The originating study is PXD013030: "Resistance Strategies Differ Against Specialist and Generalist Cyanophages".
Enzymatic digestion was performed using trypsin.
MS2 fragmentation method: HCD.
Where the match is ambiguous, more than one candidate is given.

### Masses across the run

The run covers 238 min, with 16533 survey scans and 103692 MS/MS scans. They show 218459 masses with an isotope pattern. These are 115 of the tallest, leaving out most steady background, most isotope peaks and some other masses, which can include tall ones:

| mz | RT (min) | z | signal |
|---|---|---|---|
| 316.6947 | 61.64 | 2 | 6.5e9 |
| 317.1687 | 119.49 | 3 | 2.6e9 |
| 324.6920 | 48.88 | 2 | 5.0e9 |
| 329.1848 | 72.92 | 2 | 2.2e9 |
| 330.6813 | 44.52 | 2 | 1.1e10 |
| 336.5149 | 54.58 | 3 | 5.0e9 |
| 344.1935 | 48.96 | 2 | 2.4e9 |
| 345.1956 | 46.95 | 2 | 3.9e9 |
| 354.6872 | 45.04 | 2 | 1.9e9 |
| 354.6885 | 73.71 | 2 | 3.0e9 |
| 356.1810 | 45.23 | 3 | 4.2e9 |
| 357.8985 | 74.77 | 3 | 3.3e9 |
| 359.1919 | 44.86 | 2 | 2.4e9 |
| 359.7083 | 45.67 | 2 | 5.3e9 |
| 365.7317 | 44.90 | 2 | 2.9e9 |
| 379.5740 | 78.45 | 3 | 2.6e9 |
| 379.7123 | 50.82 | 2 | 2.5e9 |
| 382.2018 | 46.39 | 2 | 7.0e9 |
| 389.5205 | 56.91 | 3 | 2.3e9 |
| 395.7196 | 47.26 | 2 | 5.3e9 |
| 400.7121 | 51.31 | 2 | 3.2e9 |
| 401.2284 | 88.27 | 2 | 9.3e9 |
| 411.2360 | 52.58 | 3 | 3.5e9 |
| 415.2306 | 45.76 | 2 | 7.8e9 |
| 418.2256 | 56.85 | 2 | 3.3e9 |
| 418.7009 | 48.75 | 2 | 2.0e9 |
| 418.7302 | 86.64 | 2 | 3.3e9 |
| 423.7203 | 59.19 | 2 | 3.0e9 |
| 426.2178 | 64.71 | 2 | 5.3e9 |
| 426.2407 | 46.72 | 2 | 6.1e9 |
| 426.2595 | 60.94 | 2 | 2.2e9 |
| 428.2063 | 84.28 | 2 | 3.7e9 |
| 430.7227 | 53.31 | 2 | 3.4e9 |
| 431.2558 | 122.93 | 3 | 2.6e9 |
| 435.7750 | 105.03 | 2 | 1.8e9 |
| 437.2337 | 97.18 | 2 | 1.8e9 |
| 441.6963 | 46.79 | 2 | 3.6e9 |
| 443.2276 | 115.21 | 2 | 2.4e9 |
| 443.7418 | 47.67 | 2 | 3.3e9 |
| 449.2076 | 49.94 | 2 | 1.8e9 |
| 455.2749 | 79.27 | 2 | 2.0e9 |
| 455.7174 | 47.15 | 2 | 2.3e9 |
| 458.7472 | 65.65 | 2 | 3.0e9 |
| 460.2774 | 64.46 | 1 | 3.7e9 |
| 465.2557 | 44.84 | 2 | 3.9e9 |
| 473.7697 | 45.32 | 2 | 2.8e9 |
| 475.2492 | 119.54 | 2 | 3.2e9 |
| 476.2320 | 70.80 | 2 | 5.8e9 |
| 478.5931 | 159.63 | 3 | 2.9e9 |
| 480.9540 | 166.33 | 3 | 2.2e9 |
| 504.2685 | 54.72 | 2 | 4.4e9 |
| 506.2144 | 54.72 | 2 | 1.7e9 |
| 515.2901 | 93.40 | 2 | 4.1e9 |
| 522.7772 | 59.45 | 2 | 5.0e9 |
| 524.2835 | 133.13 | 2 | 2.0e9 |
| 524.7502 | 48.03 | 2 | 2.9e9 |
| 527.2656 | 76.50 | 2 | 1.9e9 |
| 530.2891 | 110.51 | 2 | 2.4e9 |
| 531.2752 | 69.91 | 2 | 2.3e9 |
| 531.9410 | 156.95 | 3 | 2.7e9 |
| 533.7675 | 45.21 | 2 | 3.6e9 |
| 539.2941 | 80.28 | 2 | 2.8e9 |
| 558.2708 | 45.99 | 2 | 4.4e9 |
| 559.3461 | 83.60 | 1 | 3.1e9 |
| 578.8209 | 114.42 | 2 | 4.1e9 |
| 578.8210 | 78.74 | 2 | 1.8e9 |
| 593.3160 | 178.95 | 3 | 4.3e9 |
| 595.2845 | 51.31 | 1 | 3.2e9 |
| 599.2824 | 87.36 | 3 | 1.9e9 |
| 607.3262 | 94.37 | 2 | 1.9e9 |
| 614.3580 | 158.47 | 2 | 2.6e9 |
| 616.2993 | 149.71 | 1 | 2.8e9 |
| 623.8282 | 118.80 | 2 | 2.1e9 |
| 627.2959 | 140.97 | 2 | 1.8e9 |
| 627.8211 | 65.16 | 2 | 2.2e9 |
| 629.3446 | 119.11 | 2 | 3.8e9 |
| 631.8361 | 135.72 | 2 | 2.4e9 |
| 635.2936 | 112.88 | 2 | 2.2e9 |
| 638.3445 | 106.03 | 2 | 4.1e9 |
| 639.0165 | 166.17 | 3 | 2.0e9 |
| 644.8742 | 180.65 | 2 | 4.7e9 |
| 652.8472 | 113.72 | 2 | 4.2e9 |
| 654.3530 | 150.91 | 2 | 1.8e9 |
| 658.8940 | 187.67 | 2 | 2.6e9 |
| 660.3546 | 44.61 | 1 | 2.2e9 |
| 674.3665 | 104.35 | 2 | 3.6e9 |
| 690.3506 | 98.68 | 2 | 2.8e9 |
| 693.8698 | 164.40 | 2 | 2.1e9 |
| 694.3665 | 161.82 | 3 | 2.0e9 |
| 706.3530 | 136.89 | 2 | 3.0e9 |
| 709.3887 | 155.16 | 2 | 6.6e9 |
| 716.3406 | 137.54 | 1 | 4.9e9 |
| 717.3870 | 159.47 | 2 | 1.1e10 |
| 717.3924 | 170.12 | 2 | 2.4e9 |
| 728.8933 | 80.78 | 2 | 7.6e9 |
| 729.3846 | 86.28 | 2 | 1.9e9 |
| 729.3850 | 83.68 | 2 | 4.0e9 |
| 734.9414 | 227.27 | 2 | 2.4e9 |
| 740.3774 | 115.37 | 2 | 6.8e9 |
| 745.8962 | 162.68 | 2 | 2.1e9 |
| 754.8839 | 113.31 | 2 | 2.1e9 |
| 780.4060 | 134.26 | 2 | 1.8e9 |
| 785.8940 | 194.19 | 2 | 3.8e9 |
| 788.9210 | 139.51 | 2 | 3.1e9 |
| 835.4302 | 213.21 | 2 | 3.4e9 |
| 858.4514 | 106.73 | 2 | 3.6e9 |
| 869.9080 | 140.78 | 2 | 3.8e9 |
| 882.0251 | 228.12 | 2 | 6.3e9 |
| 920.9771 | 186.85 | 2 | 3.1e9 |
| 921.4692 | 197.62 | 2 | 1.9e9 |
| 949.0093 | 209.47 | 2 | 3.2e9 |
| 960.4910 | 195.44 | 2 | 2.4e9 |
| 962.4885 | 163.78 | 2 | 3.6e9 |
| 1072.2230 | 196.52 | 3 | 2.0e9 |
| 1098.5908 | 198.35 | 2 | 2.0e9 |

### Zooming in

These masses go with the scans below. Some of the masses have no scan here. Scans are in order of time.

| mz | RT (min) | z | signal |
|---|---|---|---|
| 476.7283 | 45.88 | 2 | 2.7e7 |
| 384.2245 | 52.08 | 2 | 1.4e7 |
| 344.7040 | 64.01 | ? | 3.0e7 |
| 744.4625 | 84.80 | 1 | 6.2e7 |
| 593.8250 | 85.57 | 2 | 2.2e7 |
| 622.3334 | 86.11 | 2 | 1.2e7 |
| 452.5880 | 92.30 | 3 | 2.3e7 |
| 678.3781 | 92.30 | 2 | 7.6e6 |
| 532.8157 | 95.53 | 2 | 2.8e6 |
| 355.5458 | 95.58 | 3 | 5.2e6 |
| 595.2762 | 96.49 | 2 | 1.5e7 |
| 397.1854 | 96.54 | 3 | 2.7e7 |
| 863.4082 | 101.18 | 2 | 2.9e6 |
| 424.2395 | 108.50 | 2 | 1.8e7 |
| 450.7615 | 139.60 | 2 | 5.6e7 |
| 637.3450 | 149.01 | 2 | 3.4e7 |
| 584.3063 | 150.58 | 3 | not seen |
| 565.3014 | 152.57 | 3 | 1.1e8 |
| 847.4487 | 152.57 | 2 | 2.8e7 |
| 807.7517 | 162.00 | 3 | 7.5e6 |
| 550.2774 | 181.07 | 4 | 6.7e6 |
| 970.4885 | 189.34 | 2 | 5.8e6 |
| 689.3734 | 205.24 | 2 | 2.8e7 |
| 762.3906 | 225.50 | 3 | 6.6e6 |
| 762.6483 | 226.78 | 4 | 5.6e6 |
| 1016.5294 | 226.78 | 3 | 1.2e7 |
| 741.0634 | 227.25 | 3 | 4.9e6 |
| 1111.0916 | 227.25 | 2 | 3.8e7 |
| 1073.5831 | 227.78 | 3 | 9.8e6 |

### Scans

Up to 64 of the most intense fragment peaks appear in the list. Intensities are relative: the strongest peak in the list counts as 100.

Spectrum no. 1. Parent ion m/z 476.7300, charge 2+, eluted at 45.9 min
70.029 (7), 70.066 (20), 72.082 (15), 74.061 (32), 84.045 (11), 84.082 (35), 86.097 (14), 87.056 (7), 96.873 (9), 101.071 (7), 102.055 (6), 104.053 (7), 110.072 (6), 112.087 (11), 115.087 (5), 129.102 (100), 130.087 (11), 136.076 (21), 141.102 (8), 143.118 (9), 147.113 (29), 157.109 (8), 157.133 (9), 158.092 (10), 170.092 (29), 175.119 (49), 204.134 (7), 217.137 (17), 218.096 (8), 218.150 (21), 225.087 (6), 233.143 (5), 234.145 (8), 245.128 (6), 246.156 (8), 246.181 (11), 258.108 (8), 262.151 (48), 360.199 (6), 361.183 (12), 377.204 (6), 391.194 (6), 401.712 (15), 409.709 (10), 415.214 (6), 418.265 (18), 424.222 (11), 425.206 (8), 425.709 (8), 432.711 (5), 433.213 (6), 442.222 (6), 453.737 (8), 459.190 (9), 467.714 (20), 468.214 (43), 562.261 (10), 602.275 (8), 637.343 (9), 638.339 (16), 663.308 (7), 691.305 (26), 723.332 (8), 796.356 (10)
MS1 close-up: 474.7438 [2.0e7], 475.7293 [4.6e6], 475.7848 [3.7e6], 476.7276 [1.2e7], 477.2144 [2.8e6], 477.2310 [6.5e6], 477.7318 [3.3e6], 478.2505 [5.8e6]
Candidate peptides:
- RFEEESR, 99%
Fragment matches:
y1 +R 175.119
y2 +S 262.151
y3 +E 391.194
b4 562.261
b5 +E 691.305
y1-18 157.109
y1-17 158.092
b3-18 415.214
a5 663.308
precursor-17^2 468.214
immonium E-18 84.045
immonium E 102.055
immonium R-17 112.087

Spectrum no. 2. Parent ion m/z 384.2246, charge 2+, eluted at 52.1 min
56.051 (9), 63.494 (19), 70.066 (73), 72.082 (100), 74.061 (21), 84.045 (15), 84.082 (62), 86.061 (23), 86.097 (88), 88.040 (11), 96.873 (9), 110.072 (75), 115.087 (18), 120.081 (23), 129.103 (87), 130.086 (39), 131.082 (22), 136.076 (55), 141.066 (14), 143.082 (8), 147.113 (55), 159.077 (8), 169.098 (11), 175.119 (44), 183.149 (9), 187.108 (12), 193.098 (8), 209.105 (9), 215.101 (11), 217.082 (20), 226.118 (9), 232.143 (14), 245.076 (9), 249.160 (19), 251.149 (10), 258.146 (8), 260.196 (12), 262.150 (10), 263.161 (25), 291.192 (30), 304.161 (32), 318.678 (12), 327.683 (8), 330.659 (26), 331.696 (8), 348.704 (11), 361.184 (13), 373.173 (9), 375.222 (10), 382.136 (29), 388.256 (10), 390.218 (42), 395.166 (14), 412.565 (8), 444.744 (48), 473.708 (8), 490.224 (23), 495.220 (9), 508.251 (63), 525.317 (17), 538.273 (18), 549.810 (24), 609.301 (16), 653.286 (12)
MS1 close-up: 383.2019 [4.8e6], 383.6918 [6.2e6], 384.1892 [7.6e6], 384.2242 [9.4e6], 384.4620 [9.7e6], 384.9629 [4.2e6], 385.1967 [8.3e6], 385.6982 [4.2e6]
Candidate peptides:
- ADHALLK, 95%
Fragment matches:
y1 +K 147.113
y2 +L 260.196
y5^2 +HAL 291.192
y6^2 +D 348.704
b4 395.166
b5 +L 508.251
y1-18 129.103
y1-17 130.086
a2 159.077
precursor-18^2 375.222
immonium K-17 84.082
immonium L/I 86.097
immonium D 88.040
immonium H 110.072

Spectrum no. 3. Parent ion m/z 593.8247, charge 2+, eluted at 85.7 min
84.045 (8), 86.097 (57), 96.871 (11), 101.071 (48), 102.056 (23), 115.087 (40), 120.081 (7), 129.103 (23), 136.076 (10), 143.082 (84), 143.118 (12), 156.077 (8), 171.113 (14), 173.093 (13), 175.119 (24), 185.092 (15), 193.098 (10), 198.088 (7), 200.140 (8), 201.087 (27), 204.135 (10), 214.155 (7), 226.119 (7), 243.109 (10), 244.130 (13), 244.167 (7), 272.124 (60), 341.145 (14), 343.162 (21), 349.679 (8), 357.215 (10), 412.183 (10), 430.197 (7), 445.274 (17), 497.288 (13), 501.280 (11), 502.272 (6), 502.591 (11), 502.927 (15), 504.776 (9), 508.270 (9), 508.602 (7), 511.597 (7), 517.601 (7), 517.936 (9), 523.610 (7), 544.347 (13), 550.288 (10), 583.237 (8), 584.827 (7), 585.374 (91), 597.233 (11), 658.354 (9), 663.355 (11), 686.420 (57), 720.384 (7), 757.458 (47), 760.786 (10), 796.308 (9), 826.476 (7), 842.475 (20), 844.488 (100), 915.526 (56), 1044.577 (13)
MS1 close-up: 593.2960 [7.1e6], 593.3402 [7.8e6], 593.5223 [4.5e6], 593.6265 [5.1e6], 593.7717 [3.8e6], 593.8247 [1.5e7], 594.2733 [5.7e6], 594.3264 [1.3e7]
Candidate peptides:
- AAEASATPLTVR, 99%
Fragment matches:
y1 +R 175.119
y5 585.374
y6 +T 686.420
y7 +A 757.458
y8 +S 844.488
y9 +A 915.526
y10 +E 1044.577
b2 +AA 143.082
b3 +E 272.124
b4 +A 343.162
b5 +S 430.197
y8-18 826.476
b5-18 412.183
a2 115.087
a3 244.130
int(AT) 173.093
int(AE) 201.087
immonium E-18 84.045
immonium L/I 86.097
immonium E 102.056

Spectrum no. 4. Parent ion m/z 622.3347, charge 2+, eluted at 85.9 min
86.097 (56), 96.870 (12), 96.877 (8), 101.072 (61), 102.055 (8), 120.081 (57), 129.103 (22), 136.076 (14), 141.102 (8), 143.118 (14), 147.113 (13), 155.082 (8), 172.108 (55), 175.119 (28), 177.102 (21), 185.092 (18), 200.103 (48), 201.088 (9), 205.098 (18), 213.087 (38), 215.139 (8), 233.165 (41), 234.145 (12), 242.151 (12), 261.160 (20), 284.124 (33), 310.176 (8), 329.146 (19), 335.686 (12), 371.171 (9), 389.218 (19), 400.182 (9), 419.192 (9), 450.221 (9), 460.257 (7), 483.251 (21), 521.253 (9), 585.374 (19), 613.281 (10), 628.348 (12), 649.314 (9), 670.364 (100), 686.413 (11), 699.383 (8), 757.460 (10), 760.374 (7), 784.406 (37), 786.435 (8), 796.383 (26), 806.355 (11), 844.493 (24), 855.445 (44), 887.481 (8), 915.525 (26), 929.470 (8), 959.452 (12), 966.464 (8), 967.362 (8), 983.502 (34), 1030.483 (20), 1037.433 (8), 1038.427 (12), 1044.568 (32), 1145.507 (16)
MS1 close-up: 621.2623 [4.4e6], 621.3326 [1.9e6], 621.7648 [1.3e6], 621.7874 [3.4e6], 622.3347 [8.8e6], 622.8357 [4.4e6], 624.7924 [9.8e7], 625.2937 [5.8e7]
Against scan 3, the neutral mass is about 57.02 Da heavier. The peaks in common include that scan's y1, y5, y6, y7, y8, y9 and y10. Shifted by that mass: scan 3's b2 to 200.103, b3 to 329.146, b4 to 400.182.
Candidate peptides:
- (cam)-AAEASATPLTVR, 70%
Fragment matches:
y1 +R 175.119
y5 585.374
y6 +T 686.413
y7 +A 757.460
y8 +S 844.493
y9 +A 915.525
y10 +E 1044.568
b2 +(cam)-AA 200.103
b3 +E 329.146
b4 +A 400.182
a1 101.072
a2 172.108
immonium L/I 86.097
immonium E 102.055

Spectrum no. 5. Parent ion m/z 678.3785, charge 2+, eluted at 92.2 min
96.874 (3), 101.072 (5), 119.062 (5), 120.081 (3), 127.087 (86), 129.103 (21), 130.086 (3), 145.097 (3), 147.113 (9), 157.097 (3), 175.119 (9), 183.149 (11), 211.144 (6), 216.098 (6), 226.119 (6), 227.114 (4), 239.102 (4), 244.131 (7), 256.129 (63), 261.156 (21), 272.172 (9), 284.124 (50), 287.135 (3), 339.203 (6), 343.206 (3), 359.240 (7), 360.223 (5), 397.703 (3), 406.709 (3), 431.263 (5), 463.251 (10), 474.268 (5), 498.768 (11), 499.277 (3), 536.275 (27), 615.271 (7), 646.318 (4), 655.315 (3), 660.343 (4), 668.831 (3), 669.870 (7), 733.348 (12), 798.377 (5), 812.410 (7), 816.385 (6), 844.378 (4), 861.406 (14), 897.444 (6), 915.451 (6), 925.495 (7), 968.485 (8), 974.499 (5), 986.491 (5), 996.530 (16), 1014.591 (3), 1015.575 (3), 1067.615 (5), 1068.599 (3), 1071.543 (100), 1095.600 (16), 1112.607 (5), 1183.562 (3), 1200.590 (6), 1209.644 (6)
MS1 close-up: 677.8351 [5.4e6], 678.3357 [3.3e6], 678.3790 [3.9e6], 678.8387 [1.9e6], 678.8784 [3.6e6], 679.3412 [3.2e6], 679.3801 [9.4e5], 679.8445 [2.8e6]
Candidate peptides:
- SRPC(cam)PTLLAVNK, 99%
Fragment matches:
y1 +K 147.113
y2 +N 261.156
y3 +V 360.223
y4 +A 431.263
y10 1112.607
b7 812.410
b7^2 406.709
b8 +L 925.495
b8^2 463.251
b9 +A 996.530
b9^2 498.768
b10 +V 1095.600
b11 +N 1209.644
y1-18 129.103
y1-17 130.086
y2-17 244.131
y9-18^2 499.277
b2-17 227.114
b7-18^2 397.703
precursor-17^2 669.870

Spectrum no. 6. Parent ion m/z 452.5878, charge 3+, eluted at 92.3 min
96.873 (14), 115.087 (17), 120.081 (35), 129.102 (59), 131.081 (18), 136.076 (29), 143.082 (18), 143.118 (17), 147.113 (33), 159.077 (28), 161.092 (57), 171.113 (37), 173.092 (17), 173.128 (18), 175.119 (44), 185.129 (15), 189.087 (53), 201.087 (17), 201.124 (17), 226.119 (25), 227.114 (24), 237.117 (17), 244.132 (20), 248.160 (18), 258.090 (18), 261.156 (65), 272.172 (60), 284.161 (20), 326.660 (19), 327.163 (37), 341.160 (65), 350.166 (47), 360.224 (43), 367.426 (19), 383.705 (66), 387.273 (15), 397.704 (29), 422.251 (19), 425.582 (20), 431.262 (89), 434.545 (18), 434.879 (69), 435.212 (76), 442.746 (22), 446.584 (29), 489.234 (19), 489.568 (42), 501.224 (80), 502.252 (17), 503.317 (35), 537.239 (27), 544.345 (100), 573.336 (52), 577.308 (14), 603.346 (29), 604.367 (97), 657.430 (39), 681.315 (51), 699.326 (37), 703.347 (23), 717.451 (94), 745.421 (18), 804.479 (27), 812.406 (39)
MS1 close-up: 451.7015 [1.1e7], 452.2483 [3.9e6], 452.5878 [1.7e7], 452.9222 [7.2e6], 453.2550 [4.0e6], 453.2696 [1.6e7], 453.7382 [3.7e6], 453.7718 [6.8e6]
The same neutral mass as scan 5, in a different charge state and at about the same time. The peaks in common include scan 5's b7, y1, y2, y3 and y4.
Candidate peptides:
- SRPC(cam)PTLLAVNK, 99%
Fragment matches:
y1 +K 147.113
y2 +N 261.156
y2^2 131.081
y3 +V 360.224
y4 +A 431.262
y5 +L 544.345
y6 +L 657.430
b4 501.224
b6 +PT 699.326
b6^2 350.166
b7 +L 812.406
y1-18 129.102
y2-17 244.132
b2-17 227.114
b6-18 681.315
b6-18^2 341.160
b7-18^2 397.704
precursor-18^3 446.584

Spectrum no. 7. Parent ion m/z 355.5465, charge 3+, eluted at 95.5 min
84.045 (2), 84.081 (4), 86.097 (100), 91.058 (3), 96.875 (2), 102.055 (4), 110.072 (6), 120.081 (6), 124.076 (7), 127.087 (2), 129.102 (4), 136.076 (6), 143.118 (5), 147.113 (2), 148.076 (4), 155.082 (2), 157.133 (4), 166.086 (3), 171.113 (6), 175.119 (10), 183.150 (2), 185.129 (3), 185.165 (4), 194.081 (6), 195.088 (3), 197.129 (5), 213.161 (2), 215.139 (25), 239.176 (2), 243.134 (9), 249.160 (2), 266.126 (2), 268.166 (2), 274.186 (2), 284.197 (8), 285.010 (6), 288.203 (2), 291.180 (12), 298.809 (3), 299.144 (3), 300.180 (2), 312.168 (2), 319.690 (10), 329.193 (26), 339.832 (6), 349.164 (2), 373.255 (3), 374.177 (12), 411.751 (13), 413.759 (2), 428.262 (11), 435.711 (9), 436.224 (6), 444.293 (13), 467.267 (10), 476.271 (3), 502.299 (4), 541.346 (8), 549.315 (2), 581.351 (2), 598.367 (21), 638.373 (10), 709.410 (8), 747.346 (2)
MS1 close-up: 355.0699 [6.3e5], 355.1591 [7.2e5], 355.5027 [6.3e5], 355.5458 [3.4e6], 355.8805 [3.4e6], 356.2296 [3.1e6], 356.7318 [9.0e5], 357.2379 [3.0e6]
Candidate peptides:
- LELAGHAVVR, 99%
Fragment matches:
y1 +R 175.119
y2 +V 274.186
y3 +V 373.255
y4 +A 444.293
y5 +H 581.351
y5^2 291.180
y6 +G 638.373
y6^2 319.690
y7 +A 709.410
y8^2 +L 411.751
y9^2 +E 476.271
b2 +LE 243.134
y9-18^2 467.267
a2 215.139
int(AV-28) 143.118
int(LA-28) 157.133
int(AV) 171.113
int(LA) 185.129
int(GH) 195.088
int(AGH) 266.126
immonium E-18 84.045
immonium L/I 86.097
immonium E 102.055
immonium H 110.072

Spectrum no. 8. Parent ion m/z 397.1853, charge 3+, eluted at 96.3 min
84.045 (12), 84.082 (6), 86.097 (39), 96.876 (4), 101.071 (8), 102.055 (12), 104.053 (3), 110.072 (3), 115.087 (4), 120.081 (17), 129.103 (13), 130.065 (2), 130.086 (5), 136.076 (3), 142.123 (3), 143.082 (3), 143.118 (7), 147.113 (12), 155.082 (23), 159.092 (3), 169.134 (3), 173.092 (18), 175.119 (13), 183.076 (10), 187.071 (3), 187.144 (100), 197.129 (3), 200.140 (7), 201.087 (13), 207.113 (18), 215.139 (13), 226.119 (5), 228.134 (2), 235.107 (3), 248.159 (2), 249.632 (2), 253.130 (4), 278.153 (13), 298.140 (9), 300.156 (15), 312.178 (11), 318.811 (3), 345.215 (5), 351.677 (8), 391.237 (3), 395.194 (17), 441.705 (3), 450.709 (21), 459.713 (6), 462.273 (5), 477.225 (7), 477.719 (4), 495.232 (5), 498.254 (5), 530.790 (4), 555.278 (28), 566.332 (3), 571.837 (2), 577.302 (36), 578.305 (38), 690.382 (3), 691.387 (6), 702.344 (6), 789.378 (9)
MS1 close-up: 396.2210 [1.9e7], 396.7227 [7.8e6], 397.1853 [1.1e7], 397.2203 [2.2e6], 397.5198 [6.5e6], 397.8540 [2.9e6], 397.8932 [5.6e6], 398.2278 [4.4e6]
Candidate peptides:
- EAAESFGWHR, 99%
Fragment matches:
y1 +R 175.119
y2 +H 312.178
y3 +W 498.254
y3^2 249.632
y4 +G 555.278
y5 +F 702.344
y5^2 351.677
y6 +S 789.378
y6^2 395.194
y7^2 +E 459.713
y8^2 +A 495.232
b2 +EA 201.087
y7-18^2 450.709
b2-18 183.076
a1 102.055
a2 173.092
immonium E-18 84.045
immonium H 110.072
immonium F 120.081
immonium W 159.092

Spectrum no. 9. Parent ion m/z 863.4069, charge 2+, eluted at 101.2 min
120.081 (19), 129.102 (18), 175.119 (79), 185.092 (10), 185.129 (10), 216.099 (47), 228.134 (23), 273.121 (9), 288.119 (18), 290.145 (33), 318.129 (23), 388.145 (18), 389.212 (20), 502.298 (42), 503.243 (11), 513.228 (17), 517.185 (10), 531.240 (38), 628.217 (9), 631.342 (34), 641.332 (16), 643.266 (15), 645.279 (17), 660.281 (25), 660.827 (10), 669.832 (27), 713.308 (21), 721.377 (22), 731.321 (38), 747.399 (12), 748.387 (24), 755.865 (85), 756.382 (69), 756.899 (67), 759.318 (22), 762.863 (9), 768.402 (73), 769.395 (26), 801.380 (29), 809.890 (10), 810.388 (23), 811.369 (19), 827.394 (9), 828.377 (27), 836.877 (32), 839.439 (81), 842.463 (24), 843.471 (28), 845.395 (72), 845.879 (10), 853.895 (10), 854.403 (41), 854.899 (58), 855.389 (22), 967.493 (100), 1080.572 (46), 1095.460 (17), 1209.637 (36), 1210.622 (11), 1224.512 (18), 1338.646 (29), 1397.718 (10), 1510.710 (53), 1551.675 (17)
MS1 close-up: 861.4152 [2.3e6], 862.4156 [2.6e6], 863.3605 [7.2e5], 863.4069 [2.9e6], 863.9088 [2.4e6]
Candidate peptides:
- SQGDEEIQAHELVDR, 99%
Fragment matches:
y1 +R 175.119
y2 +D 290.145
y3 +V 389.212
y4 +L 502.298
y5 +E 631.342
y6 +H 768.402
y7 +A 839.439
y8 +Q 967.493
y9 +I 1080.572
y10 +E 1209.637
y11 +E 1338.646
y11^2 669.832
y13 +GD 1510.710
y13^2 755.865
b2 +SQ 216.099
b3 +G 273.121
b4 +D 388.145
b5 +E 517.185
b7 +EI 759.318
b10 +QAH 1095.460
b11 +E 1224.512
b14 +LVD 1551.675
y11-18^2 660.827
y14-17^2 811.369
b6-18 628.217
a7 731.321
precursor-18^2 854.403
precursor-17^2 854.899

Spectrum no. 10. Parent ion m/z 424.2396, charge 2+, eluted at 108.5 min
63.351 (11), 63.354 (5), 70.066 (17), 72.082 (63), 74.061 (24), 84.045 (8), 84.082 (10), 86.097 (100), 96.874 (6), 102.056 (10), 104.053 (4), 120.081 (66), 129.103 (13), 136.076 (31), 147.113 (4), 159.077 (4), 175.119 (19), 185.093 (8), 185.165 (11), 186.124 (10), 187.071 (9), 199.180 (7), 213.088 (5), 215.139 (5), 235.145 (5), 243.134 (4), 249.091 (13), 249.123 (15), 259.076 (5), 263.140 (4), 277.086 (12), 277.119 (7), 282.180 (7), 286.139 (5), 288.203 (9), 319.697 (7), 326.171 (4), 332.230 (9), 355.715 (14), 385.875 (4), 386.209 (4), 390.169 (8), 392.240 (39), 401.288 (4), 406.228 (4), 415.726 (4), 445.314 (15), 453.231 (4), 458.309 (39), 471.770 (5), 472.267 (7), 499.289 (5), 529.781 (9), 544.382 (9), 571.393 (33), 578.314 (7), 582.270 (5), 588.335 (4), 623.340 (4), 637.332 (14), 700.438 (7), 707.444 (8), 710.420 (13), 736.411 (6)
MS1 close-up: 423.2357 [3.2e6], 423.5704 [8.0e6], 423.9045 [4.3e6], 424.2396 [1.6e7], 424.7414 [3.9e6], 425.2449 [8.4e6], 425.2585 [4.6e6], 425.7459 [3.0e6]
Candidate peptides:
- M(ox)ELGLIR, 99%
Fragment matches:
y1 +R 175.119
y2 +I 288.203
y3 +L 401.288
y4 +G 458.309
y5 +L 571.393
y6 +E 700.438
b2 +M(ox)E 277.086
b3 +L 390.169
b2-64 213.088
b2-18 259.076
b3-64 326.171
a2 249.091
precursor-64^2 392.240
precursor-17^2 415.726
immonium E-18 84.045
immonium L/I 86.097
immonium E 102.056
immonium M 104.053

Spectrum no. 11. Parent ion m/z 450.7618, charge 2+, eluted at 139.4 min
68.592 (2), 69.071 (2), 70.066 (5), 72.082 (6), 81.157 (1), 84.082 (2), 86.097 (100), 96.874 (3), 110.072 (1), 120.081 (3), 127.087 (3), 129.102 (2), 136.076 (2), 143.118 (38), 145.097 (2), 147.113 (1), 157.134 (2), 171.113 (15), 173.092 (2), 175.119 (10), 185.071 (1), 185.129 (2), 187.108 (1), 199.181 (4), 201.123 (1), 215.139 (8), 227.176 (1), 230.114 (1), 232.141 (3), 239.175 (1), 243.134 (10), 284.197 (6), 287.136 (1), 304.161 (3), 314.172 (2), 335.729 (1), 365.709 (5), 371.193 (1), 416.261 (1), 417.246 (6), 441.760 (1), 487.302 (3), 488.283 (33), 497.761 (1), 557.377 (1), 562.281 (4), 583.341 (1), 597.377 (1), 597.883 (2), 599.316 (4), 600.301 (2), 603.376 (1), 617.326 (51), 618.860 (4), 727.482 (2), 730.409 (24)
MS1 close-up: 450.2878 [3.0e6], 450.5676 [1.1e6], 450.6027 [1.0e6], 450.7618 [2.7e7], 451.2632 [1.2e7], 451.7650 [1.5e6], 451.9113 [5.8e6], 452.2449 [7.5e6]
Candidate peptides:
- GLIEALER, 99%
Fragment matches:
y1 +R 175.119
y2 +E 304.161
y3 +L 417.246
y4 +A 488.283
y5 +E 617.326
y6 +I 730.409
y6^2 365.709
b2 +GL 171.113
b3 +I 284.197
y2-17 287.136
y5-18 599.316
y5-17 600.301
a2 143.118
precursor-18^2 441.760
int(AL-28) 157.134
int(AL) 185.129
int(LI-28) 199.181
int(IE-28) 215.139
int(LI) 227.176
int(IE) 243.134
int(IEA) 314.172
immonium L/I 86.097

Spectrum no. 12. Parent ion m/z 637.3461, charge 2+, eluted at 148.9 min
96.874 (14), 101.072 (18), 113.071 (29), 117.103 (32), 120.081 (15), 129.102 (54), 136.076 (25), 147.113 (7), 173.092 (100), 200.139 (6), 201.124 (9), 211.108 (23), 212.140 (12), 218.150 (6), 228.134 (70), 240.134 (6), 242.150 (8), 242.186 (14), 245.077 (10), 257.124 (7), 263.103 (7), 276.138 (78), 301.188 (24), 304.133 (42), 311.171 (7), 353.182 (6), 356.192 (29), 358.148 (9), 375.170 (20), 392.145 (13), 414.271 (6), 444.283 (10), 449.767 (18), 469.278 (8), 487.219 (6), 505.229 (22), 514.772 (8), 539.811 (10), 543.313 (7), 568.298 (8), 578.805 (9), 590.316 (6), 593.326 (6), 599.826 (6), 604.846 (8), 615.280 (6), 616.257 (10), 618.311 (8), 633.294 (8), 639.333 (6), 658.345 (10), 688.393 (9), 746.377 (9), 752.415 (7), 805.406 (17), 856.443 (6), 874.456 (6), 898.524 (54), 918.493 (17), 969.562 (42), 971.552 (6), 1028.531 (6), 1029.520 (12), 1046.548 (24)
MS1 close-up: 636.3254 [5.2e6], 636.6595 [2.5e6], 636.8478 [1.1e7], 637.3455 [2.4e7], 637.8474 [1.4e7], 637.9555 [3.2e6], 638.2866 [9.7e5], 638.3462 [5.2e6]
Candidate peptides:
- VQQLFDELKPG, 99%
Fragment matches:
y2 +PG 173.092
y3 +K 301.188
y4 +L 414.271
y5 +E 543.313
y6 +D 658.345
y7 +F 805.406
y8 +L 918.493
y9 +Q 1046.548
b2 +VQ 228.134
b3 +Q 356.192
b4 +L 469.278
b10^2 599.826
y9-18 1028.531
y9-17 1029.520
y9-18^2 514.772
y10-18^2 578.805
b2-17 211.108
a2 200.139
int(FDE) 392.145
int(LFDE) 505.229
immonium Q 101.072
immonium F 120.081

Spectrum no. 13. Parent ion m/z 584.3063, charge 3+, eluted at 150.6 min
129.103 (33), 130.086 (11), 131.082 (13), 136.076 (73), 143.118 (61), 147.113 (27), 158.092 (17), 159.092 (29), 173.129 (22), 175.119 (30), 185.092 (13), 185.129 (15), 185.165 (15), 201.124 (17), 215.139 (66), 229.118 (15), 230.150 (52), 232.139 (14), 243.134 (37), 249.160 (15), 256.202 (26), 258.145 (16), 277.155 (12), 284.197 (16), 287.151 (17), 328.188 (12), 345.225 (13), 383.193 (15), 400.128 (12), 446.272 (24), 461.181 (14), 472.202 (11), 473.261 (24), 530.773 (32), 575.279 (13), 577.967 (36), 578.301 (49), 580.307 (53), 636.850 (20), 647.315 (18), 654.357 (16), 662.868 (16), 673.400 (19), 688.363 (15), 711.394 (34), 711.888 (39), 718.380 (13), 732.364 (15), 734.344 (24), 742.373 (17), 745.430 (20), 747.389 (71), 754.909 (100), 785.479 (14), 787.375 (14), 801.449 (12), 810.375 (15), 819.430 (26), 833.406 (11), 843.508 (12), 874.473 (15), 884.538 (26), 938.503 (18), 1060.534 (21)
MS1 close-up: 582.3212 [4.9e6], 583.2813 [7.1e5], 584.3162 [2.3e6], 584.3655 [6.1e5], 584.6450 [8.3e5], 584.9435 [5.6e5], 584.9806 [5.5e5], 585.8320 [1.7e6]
Candidate peptides: none found

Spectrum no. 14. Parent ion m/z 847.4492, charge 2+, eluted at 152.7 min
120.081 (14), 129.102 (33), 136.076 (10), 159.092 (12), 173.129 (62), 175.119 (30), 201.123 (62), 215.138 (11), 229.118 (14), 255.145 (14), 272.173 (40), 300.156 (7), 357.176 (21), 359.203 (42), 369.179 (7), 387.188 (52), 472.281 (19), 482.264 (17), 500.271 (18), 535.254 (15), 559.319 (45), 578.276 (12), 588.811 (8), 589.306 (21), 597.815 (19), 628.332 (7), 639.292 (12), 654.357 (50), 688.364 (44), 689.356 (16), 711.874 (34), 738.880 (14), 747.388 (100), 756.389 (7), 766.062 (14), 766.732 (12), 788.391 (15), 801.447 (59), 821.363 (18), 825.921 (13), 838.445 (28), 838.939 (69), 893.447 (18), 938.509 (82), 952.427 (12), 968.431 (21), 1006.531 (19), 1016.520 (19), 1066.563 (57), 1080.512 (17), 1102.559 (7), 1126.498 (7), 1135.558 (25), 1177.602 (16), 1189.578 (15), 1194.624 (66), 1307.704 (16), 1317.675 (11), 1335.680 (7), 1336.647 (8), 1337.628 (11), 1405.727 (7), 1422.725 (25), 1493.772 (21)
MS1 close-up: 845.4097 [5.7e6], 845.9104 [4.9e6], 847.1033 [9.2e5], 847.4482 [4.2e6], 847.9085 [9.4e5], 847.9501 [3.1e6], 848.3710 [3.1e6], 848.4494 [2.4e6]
Candidate peptides:
- TVADIQQHLESLSPR, 99%
Fragment matches:
y1 +R 175.119
y2 +P 272.173
y3 +S 359.203
y5 +SL 559.319
y6 +E 688.364
y7 +L 801.447
y8 +H 938.509
y9 +Q 1066.563
y10 +Q 1194.624
y10^2 597.815
y11 +I 1307.704
y11^2 654.357
y13 +AD 1493.772
y13^2 747.388
b2 +TV 201.123
b4 +AD 387.188
b5 +I 500.271
b6 +Q 628.332
b7 +Q 756.389
b8 +H 893.447
b9 +L 1006.531
b12 +ESL 1335.680
b13 +S 1422.725
y2-17 255.145
y10-17 1177.602
y10-18^2 588.811
y10-17^2 589.306
y13-17^2 738.880
b4-18 369.179
b5-18 482.264
b12-18 1317.675
a2 173.129
precursor-18^2 838.445
precursor-17^2 838.939
int(DI) 229.118
int(ADI) 300.156
int(DIQ) 357.176

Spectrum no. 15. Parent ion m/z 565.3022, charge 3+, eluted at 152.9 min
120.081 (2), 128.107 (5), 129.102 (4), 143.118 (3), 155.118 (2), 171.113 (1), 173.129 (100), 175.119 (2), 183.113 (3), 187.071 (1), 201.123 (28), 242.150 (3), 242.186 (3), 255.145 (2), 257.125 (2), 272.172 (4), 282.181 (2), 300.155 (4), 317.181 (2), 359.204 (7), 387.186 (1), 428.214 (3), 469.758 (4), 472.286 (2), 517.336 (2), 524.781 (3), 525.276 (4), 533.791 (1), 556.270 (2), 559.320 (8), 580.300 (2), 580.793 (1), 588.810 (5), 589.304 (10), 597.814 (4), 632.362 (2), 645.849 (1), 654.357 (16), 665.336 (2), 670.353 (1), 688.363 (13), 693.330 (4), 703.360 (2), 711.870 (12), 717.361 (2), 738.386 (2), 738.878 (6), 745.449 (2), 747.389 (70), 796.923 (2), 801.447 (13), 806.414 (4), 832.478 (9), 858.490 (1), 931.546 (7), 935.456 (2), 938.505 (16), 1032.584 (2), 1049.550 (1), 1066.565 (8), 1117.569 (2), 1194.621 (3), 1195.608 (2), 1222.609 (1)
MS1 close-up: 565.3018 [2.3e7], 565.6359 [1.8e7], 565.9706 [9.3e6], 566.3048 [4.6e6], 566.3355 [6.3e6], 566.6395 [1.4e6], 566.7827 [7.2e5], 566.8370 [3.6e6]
The same neutral mass as scan 14, in a different charge state and at about the same time. Recurring here: that scan's y6, y7, y8, y9, y10, y10^2, y11^2 and y13^2.
Candidate peptides:
- TVADIQQHLESLSPR, 99%
Fragment matches:
y1 +R 175.119
y2 +P 272.172
y3 +S 359.204
y4 +L 472.286
y5 +S 559.320
y6 +E 688.363
y7 +L 801.447
y8 +H 938.505
y8^2 469.758
y9 +Q 1066.565
y9^2 533.791
y10 +Q 1194.621
y10^2 597.814
y11^2 +I 654.357
y13^2 +AD 747.389
y14^2 +V 796.923
b2 +TV 201.123
b4 +AD 387.186
b11 1222.609
b13^2 +LS 711.870
y2-17 255.145
y6-18 670.353
y9-18^2 524.781
y9-17^2 525.276
y10-18^2 588.810
y10-17^2 589.304
y11-17^2 645.849
y13-17^2 738.878
b2-18 183.113
b10-18 1117.569
a2 173.129
int(VA-28) 143.118
int(VA) 171.113
int(AD) 187.071
int(IQ) 242.150
int(QQ) 257.125
int(ADI) 300.155
int(ADIQ) 428.214

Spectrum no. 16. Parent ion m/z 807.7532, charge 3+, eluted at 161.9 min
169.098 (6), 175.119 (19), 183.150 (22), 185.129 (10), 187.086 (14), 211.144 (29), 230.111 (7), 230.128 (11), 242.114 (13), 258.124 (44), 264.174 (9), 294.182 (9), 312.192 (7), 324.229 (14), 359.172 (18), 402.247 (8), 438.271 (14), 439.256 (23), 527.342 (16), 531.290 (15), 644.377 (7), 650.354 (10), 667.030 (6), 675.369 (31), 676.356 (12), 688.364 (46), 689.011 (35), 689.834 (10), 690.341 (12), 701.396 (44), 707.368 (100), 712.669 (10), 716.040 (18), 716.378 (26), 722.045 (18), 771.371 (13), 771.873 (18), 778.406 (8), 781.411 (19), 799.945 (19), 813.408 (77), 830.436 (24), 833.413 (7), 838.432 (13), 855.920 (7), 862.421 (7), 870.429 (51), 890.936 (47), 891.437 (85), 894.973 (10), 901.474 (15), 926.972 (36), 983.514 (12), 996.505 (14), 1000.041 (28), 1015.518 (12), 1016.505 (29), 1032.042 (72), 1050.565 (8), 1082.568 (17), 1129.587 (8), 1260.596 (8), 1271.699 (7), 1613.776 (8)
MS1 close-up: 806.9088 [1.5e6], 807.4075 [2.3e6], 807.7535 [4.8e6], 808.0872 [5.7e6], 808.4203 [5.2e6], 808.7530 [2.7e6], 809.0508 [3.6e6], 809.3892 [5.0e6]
Candidate peptides:
- AWTPLLNPDPSQGAM(ox)AIDRPVR, 90%
Fragment matches:
y1 +R 175.119
y4 +RPV 527.342
y4^2 264.174
y13^2 707.368
y15^2 +PD 813.408
y16^2 +N 870.429
y17^2 +L 926.972
y18^2 +L 983.514
y19^2 +P 1032.042
y19^3 688.364
y20^2 +T 1082.568
y20^3 722.045
b2 +AW 258.124
b3 +T 359.172
y13-64^2 675.369
y15-64^2 781.411
y16-64^2 838.432
y17-64^2 894.973
y19-64^2 1000.041
y20-64^2 1050.565
a2 230.128
int(TPL-18) 294.182
int(TPL) 312.192
int(PLL) 324.229
int(PLLN) 438.271
int(PLLNPD) 650.354

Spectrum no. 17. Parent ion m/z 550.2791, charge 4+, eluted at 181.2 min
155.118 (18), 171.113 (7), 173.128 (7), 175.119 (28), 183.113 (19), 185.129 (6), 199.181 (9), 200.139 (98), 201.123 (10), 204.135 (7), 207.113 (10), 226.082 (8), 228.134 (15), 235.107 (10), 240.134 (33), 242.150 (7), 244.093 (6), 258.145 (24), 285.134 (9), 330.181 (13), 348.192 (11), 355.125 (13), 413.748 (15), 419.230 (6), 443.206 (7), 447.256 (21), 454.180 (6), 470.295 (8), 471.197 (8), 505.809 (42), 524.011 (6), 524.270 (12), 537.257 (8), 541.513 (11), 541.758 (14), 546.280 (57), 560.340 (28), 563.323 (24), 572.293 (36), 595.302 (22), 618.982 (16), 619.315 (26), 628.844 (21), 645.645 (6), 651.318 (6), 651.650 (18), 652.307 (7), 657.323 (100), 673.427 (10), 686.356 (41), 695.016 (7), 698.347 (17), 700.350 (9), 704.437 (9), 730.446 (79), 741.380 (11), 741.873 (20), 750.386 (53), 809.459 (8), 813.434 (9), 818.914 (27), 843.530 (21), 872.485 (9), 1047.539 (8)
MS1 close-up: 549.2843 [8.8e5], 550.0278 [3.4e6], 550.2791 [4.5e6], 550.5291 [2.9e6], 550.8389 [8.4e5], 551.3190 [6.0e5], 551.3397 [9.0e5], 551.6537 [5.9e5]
Candidate peptides:
- NIDAFHQDMDALGILRPDR via the M+1 peak, 99%
Fragment matches:
y1 +R 175.119
y7^2 413.748
y8^2 +L 470.295
y9^2 +A 505.809
y10^2 +D 563.323
y11^2 +M 628.844
y12^2 +D 686.356
y13^2 +Q 750.386
y14^2 +H 818.914
y14^3 546.280
y15^3 +F 595.302
y16^3 +A 618.982
y17^3 +D 657.323
y18^3 +I 695.016
b2 +NI 228.134
y7-17 809.459
y13-18^2 741.380
y13-17^2 741.873
a2 200.139
int(LG) 171.113
int(AL) 185.129
int(ALG) 242.150
int(QD) 244.093
int(FH) 285.134
int(DAFH) 471.197
y16^3 M+1 619.315

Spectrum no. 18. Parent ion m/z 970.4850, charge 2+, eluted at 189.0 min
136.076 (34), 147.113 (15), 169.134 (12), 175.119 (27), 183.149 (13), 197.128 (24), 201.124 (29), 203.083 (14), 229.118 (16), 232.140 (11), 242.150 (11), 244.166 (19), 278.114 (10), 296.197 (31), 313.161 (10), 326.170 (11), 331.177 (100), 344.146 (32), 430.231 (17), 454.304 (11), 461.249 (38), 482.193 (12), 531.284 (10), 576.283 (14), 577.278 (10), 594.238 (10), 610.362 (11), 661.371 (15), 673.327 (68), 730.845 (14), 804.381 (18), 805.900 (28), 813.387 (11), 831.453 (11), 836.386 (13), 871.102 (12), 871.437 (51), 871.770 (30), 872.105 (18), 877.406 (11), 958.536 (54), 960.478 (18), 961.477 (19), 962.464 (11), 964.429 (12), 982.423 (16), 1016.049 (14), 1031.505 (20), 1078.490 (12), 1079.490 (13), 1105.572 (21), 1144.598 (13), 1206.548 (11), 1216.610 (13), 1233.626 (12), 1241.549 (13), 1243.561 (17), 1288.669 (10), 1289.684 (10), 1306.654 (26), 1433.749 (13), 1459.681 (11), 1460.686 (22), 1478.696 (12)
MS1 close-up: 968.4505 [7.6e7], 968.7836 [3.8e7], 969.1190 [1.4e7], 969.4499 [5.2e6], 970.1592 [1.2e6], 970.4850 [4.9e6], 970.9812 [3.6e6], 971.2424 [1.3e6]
Candidate peptides:
- DLDYSLQM(ox)PSIAQIW(ox)K, 40%
Fragment matches:
y1 +K 147.113
y5 661.371
y8 +PSI 958.536
y9 +M(ox) 1105.572
y10 +Q 1233.626
y12 +SL 1433.749
b2 +DL 229.118
b3 +D 344.146
b5 +YS 594.238
b8 +LQM(ox) 982.423
b9 +P 1079.490
b13 1478.696
y2-18 331.177
y10-17 1216.610
b13-18 1460.686
a2 201.124
precursor-18^2 961.477
immonium Y 136.076

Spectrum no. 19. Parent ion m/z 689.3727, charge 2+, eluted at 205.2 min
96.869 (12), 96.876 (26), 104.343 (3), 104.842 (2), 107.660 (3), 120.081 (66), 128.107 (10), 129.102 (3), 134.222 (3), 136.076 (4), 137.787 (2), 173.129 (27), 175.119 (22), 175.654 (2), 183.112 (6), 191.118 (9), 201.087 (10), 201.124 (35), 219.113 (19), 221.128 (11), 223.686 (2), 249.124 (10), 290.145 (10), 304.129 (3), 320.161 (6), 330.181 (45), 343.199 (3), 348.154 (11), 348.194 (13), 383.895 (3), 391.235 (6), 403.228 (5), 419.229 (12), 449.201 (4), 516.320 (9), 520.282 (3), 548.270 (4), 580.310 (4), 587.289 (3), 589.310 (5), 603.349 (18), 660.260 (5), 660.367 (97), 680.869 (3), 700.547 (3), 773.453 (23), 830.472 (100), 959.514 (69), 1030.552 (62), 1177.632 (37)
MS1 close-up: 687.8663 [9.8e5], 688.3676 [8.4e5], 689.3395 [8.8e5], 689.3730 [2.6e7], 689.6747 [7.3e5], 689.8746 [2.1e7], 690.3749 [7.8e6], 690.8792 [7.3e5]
Candidate peptides:
- VTFAEGLGSLLDR, 99%
Fragment matches:
y1 +R 175.119
y2 +D 290.145
y3 +L 403.228
y4 +L 516.320
y5 +S 603.349
y6 +G 660.367
y7 +L 773.453
y8 +G 830.472
y9 +E 959.514
y10 +A 1030.552
y11 +F 1177.632
y11^2 589.310
b2 +VT 201.124
b3 +F 348.194
b4 +A 419.229
b5 +E 548.270
y11-18^2 580.310
b2-18 183.112
b3-18 330.181
b6-18 587.289
a2 173.129
a4 391.235
precursor-17^2 680.869
int(FA-28) 191.118
int(AE) 201.087
int(FA) 219.113
int(TF-28) 221.128
int(TF) 249.124
int(TFA) 320.161
int(FAE) 348.154
int(TFAE) 449.201
immonium F 120.081

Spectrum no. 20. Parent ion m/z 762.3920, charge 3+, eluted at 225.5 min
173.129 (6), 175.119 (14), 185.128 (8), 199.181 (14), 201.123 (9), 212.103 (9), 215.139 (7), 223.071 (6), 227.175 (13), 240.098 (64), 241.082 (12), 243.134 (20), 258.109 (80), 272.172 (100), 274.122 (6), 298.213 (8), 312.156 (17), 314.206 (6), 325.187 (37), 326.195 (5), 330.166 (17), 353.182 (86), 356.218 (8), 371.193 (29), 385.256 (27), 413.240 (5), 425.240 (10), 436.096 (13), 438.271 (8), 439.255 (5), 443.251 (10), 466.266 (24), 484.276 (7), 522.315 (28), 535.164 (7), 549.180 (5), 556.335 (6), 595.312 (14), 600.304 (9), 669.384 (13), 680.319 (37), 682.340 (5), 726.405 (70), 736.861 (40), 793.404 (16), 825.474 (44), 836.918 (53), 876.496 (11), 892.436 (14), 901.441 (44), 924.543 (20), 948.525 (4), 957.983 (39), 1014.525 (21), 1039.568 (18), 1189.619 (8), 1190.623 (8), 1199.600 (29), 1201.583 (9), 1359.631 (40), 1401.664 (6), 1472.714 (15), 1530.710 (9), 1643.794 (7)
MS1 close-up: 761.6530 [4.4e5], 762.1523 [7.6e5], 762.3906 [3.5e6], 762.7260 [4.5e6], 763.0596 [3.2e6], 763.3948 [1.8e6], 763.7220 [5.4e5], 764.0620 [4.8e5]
Candidate peptides:
- EQILESLLC(cam)C(cam)DVVGFHIPR, 90%
Fragment matches:
y1 +R 175.119
y2 +P 272.172
y3 +I 385.256
y4 +H 522.315
y5 +F 669.384
y6 +G 726.405
y7 +V 825.474
y7^2 413.240
y8 +V 924.543
y9 +D 1039.568
y10 +C(cam) 1199.600
y10^2 600.304
y11 +C(cam) 1359.631
y11^2 680.319
y12 +L 1472.714
y12^2 736.861
y13^2 +L 793.404
y14^2 +S 836.918
y15^2 +E 901.441
y16^2 +L 957.983
y17^2 +I 1014.525
b2 +EQ 258.109
b3 +I 371.193
b4 +L 484.276
y15-18^2 892.436
b2-18 240.098
b2-17 241.082
b3-18 353.182
b4-18 466.266
b5-18 595.312
b6-18 682.340
int(SL-28) 173.129
int(IL-28) 199.181
int(SL) 201.123
int(LE-28) 215.139
int(IL) 227.175
int(LE) 243.134
int(LC(cam)) 274.122
int(LES-18) 312.156
int(SLL) 314.206
int(LES) 330.166
int(ILE) 356.218
int(C(cam)C(cam)D) 436.096
int(ILES) 443.251
int(C(cam)C(cam)DV) 535.164
int(LC(cam)C(cam)D) 549.180

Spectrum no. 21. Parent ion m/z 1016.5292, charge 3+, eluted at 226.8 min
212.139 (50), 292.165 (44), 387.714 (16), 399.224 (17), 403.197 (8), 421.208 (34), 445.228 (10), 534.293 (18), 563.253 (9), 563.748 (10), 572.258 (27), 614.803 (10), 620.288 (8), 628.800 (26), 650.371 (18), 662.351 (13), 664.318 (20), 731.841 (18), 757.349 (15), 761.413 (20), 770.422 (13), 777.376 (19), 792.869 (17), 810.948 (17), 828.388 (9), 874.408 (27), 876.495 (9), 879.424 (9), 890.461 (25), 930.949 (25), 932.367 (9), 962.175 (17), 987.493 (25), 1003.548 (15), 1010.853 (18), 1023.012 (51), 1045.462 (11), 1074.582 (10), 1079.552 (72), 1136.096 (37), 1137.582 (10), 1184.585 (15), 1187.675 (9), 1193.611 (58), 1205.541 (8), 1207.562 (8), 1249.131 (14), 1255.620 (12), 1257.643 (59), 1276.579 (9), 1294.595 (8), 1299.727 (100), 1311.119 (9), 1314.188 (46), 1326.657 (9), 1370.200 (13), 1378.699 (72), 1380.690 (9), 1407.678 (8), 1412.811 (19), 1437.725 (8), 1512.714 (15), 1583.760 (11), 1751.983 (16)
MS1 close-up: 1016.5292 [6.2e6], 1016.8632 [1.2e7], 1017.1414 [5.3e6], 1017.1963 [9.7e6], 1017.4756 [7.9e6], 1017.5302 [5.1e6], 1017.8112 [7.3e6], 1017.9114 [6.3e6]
Candidate peptides:
- YKELQDIIAILGLDELSEDDRQTVDR, 99%
Fragment matches:
y6^2 387.714
y7^2 +D 445.228
y12^2 731.841
y15^2 +GLD 874.408
y16^2 +L 930.949
y17^2 +I 987.493
y18^2 +A 1023.012
y19^2 +I 1079.552
y20^2 +I 1136.096
y21^2 +D 1193.611
y22^2 +Q 1257.643
y23^2 +L 1314.188
y24^2 +E 1378.699
y25^3 +K 962.175
b2 +YK 292.165
b3 +E 421.208
b4 +L 534.293
b5 +Q 662.351
b6 +D 777.376
b7 +I 890.461
b8 +I 1003.548
b9 +A 1074.582
b10 +I 1187.675
b20^2 1137.582
y22-17^2 1249.131
y24-17^2 1370.200
b3-18 403.197
precursor-17^3 1010.853
int(LGLD) 399.224

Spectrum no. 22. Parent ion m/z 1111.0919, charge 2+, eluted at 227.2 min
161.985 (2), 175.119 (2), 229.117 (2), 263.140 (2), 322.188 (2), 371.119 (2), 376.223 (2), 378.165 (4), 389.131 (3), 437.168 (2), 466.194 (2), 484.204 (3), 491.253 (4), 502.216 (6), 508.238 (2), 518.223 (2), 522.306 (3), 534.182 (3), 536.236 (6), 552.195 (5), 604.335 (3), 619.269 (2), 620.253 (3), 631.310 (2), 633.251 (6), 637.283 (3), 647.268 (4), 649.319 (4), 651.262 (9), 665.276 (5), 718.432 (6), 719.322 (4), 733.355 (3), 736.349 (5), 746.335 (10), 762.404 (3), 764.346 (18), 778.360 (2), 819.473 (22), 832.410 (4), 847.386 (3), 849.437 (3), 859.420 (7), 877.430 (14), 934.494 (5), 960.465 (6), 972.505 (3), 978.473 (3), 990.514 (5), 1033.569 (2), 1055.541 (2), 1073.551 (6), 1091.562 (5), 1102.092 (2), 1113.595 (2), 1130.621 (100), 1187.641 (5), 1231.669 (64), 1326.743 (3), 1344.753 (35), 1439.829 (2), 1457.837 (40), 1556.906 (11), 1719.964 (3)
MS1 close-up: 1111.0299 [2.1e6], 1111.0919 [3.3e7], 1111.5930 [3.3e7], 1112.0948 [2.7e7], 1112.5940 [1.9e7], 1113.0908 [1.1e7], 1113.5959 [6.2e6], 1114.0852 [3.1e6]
Candidate peptides:
- LDGTDYVLLTPVDTPVSLFR, 99%
Fragment matches:
y1 +R 175.119
y2 +F 322.188
y4 +SL 522.306
y6 +PV 718.432
y7 +T 819.473
y8 +D 934.494
y9 +V 1033.569
y10 +P 1130.621
y11 +T 1231.669
y12 +L 1344.753
y13 +L 1457.837
y14 +V 1556.906
y15 +Y 1719.964
b2 +LD 229.117
b5 +GTD 502.216
b6 +Y 665.276
b7 +V 764.346
b8 +L 877.430
b9 +L 990.514
b10 +T 1091.562
y10-17 1113.595
y12-18 1326.743
y13-18 1439.829
b5-18 484.204
b6-18 647.268
b7-18 746.335
b8-18 859.420
b9-18 972.505
b10-18 1073.551
a6 637.283
a7 736.349
a8 849.437
precursor-18^2 1102.092
int(YV) 263.140
int(YVL) 376.223
int(DYV) 378.165
int(DGTD) 389.131
int(GTDY) 437.168
int(DYVL) 491.253

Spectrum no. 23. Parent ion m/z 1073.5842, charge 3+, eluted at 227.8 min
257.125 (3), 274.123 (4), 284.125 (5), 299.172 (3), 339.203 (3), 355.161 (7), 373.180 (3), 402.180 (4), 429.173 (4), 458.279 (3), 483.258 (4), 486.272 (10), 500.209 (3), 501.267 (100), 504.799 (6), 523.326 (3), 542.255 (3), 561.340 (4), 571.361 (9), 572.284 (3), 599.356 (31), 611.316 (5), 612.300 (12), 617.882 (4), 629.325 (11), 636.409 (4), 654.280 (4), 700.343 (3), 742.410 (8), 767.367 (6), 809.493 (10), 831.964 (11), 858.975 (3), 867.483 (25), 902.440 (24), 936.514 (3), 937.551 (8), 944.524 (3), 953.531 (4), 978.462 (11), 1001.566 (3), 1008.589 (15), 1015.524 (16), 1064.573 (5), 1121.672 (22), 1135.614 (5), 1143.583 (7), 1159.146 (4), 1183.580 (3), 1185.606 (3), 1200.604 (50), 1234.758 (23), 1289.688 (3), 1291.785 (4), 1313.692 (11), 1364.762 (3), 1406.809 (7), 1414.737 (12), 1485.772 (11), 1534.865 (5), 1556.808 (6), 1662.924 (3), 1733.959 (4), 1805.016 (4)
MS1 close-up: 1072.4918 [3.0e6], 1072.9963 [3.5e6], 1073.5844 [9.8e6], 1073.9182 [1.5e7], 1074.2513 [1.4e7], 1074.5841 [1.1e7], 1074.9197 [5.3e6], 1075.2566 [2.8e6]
Candidate peptides:
- LPFAGLPIQALLGDQQAATLGQLC(cam)LQPGEAK, 90%
- PLFAGLPIQALLGDQQAATLGQLC(cam)LQPGEAK, 10%
The order of two neighbouring residues is in doubt.
Fragment matches, taking the likeliest candidate:
y5 501.267
y6 +Q 629.325
y7 +L 742.410
y8 +C(cam) 902.440
y9 +L 1015.524
y10 +Q 1143.583
y11 +G 1200.604
y12 +L 1313.692
y13 +T 1414.737
y14 +A 1485.772
y15 +A 1556.808
b5 486.272
b6 +L 599.356
b8 +PI 809.493
b9 +Q 937.551
b10 +A 1008.589
b11 +L 1121.672
b12 +L 1234.758
b13 +G 1291.785
b14 +D 1406.809
b15 +Q 1534.865
b16 +Q 1662.924
b17 +A 1733.959
y5-18 483.258
y6-18 611.316
y6-17 612.300
y11-17 1183.580
a5 458.279
a6 571.361
int(QQ) 257.125
int(LC(cam)) 274.123
int(PGE) 284.125
int(LGQ) 299.172
int(PIQ) 339.203
int(PGEA) 355.161
int(QLC(cam)) 402.180
int(GDQQ) 429.173
int(PIQAL) 523.326
int(PIQALL) 636.409

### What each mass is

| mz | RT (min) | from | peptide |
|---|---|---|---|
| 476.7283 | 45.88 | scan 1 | RFEEESR |
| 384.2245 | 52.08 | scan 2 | ADHALLK |
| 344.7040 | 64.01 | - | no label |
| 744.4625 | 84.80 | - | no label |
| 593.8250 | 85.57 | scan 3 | AAEASATPLTVR |
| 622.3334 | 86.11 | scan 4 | (cam)-AAEASATPLTVR (uncertain) |
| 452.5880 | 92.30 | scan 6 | SRPC(cam)PTLLAVNK |
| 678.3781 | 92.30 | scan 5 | SRPC(cam)PTLLAVNK |
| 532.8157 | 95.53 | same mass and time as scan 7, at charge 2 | LELAGHAVVR |
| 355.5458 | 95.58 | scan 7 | LELAGHAVVR |
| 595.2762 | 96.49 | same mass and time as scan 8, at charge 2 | EAAESFGWHR |
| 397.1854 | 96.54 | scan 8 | EAAESFGWHR |
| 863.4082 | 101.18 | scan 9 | SQGDEEIQAHELVDR |
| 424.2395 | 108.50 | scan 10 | M(ox)ELGLIR |
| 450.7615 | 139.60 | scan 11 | GLIEALER |
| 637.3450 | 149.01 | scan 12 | VQQLFDELKPG |
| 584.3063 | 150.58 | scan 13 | no label |
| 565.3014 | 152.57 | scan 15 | TVADIQQHLESLSPR |
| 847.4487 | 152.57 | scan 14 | TVADIQQHLESLSPR |
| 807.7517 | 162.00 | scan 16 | AWTPLLNPDPSQGAM(ox)AIDRPVR |
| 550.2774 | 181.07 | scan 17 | NIDAFHQDMDALGILRPDR via the M+1 peak |
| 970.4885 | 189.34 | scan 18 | DLDYSLQM(ox)PSIAQIW(ox)K (only a guess) |
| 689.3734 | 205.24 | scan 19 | VTFAEGLGSLLDR |
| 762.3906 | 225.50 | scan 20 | EQILESLLC(cam)C(cam)DVVGFHIPR |
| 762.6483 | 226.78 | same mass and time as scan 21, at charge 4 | YKELQDIIAILGLDELSEDDRQTVDR |
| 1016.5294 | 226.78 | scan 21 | YKELQDIIAILGLDELSEDDRQTVDR |
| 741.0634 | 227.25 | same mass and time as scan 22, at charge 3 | LDGTDYVLLTPVDTPVSLFR |
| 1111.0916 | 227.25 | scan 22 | LDGTDYVLLTPVDTPVSLFR |
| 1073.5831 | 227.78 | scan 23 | LPFAGLPIQALLGDQQAATLGQLC(cam)LQPGEAK |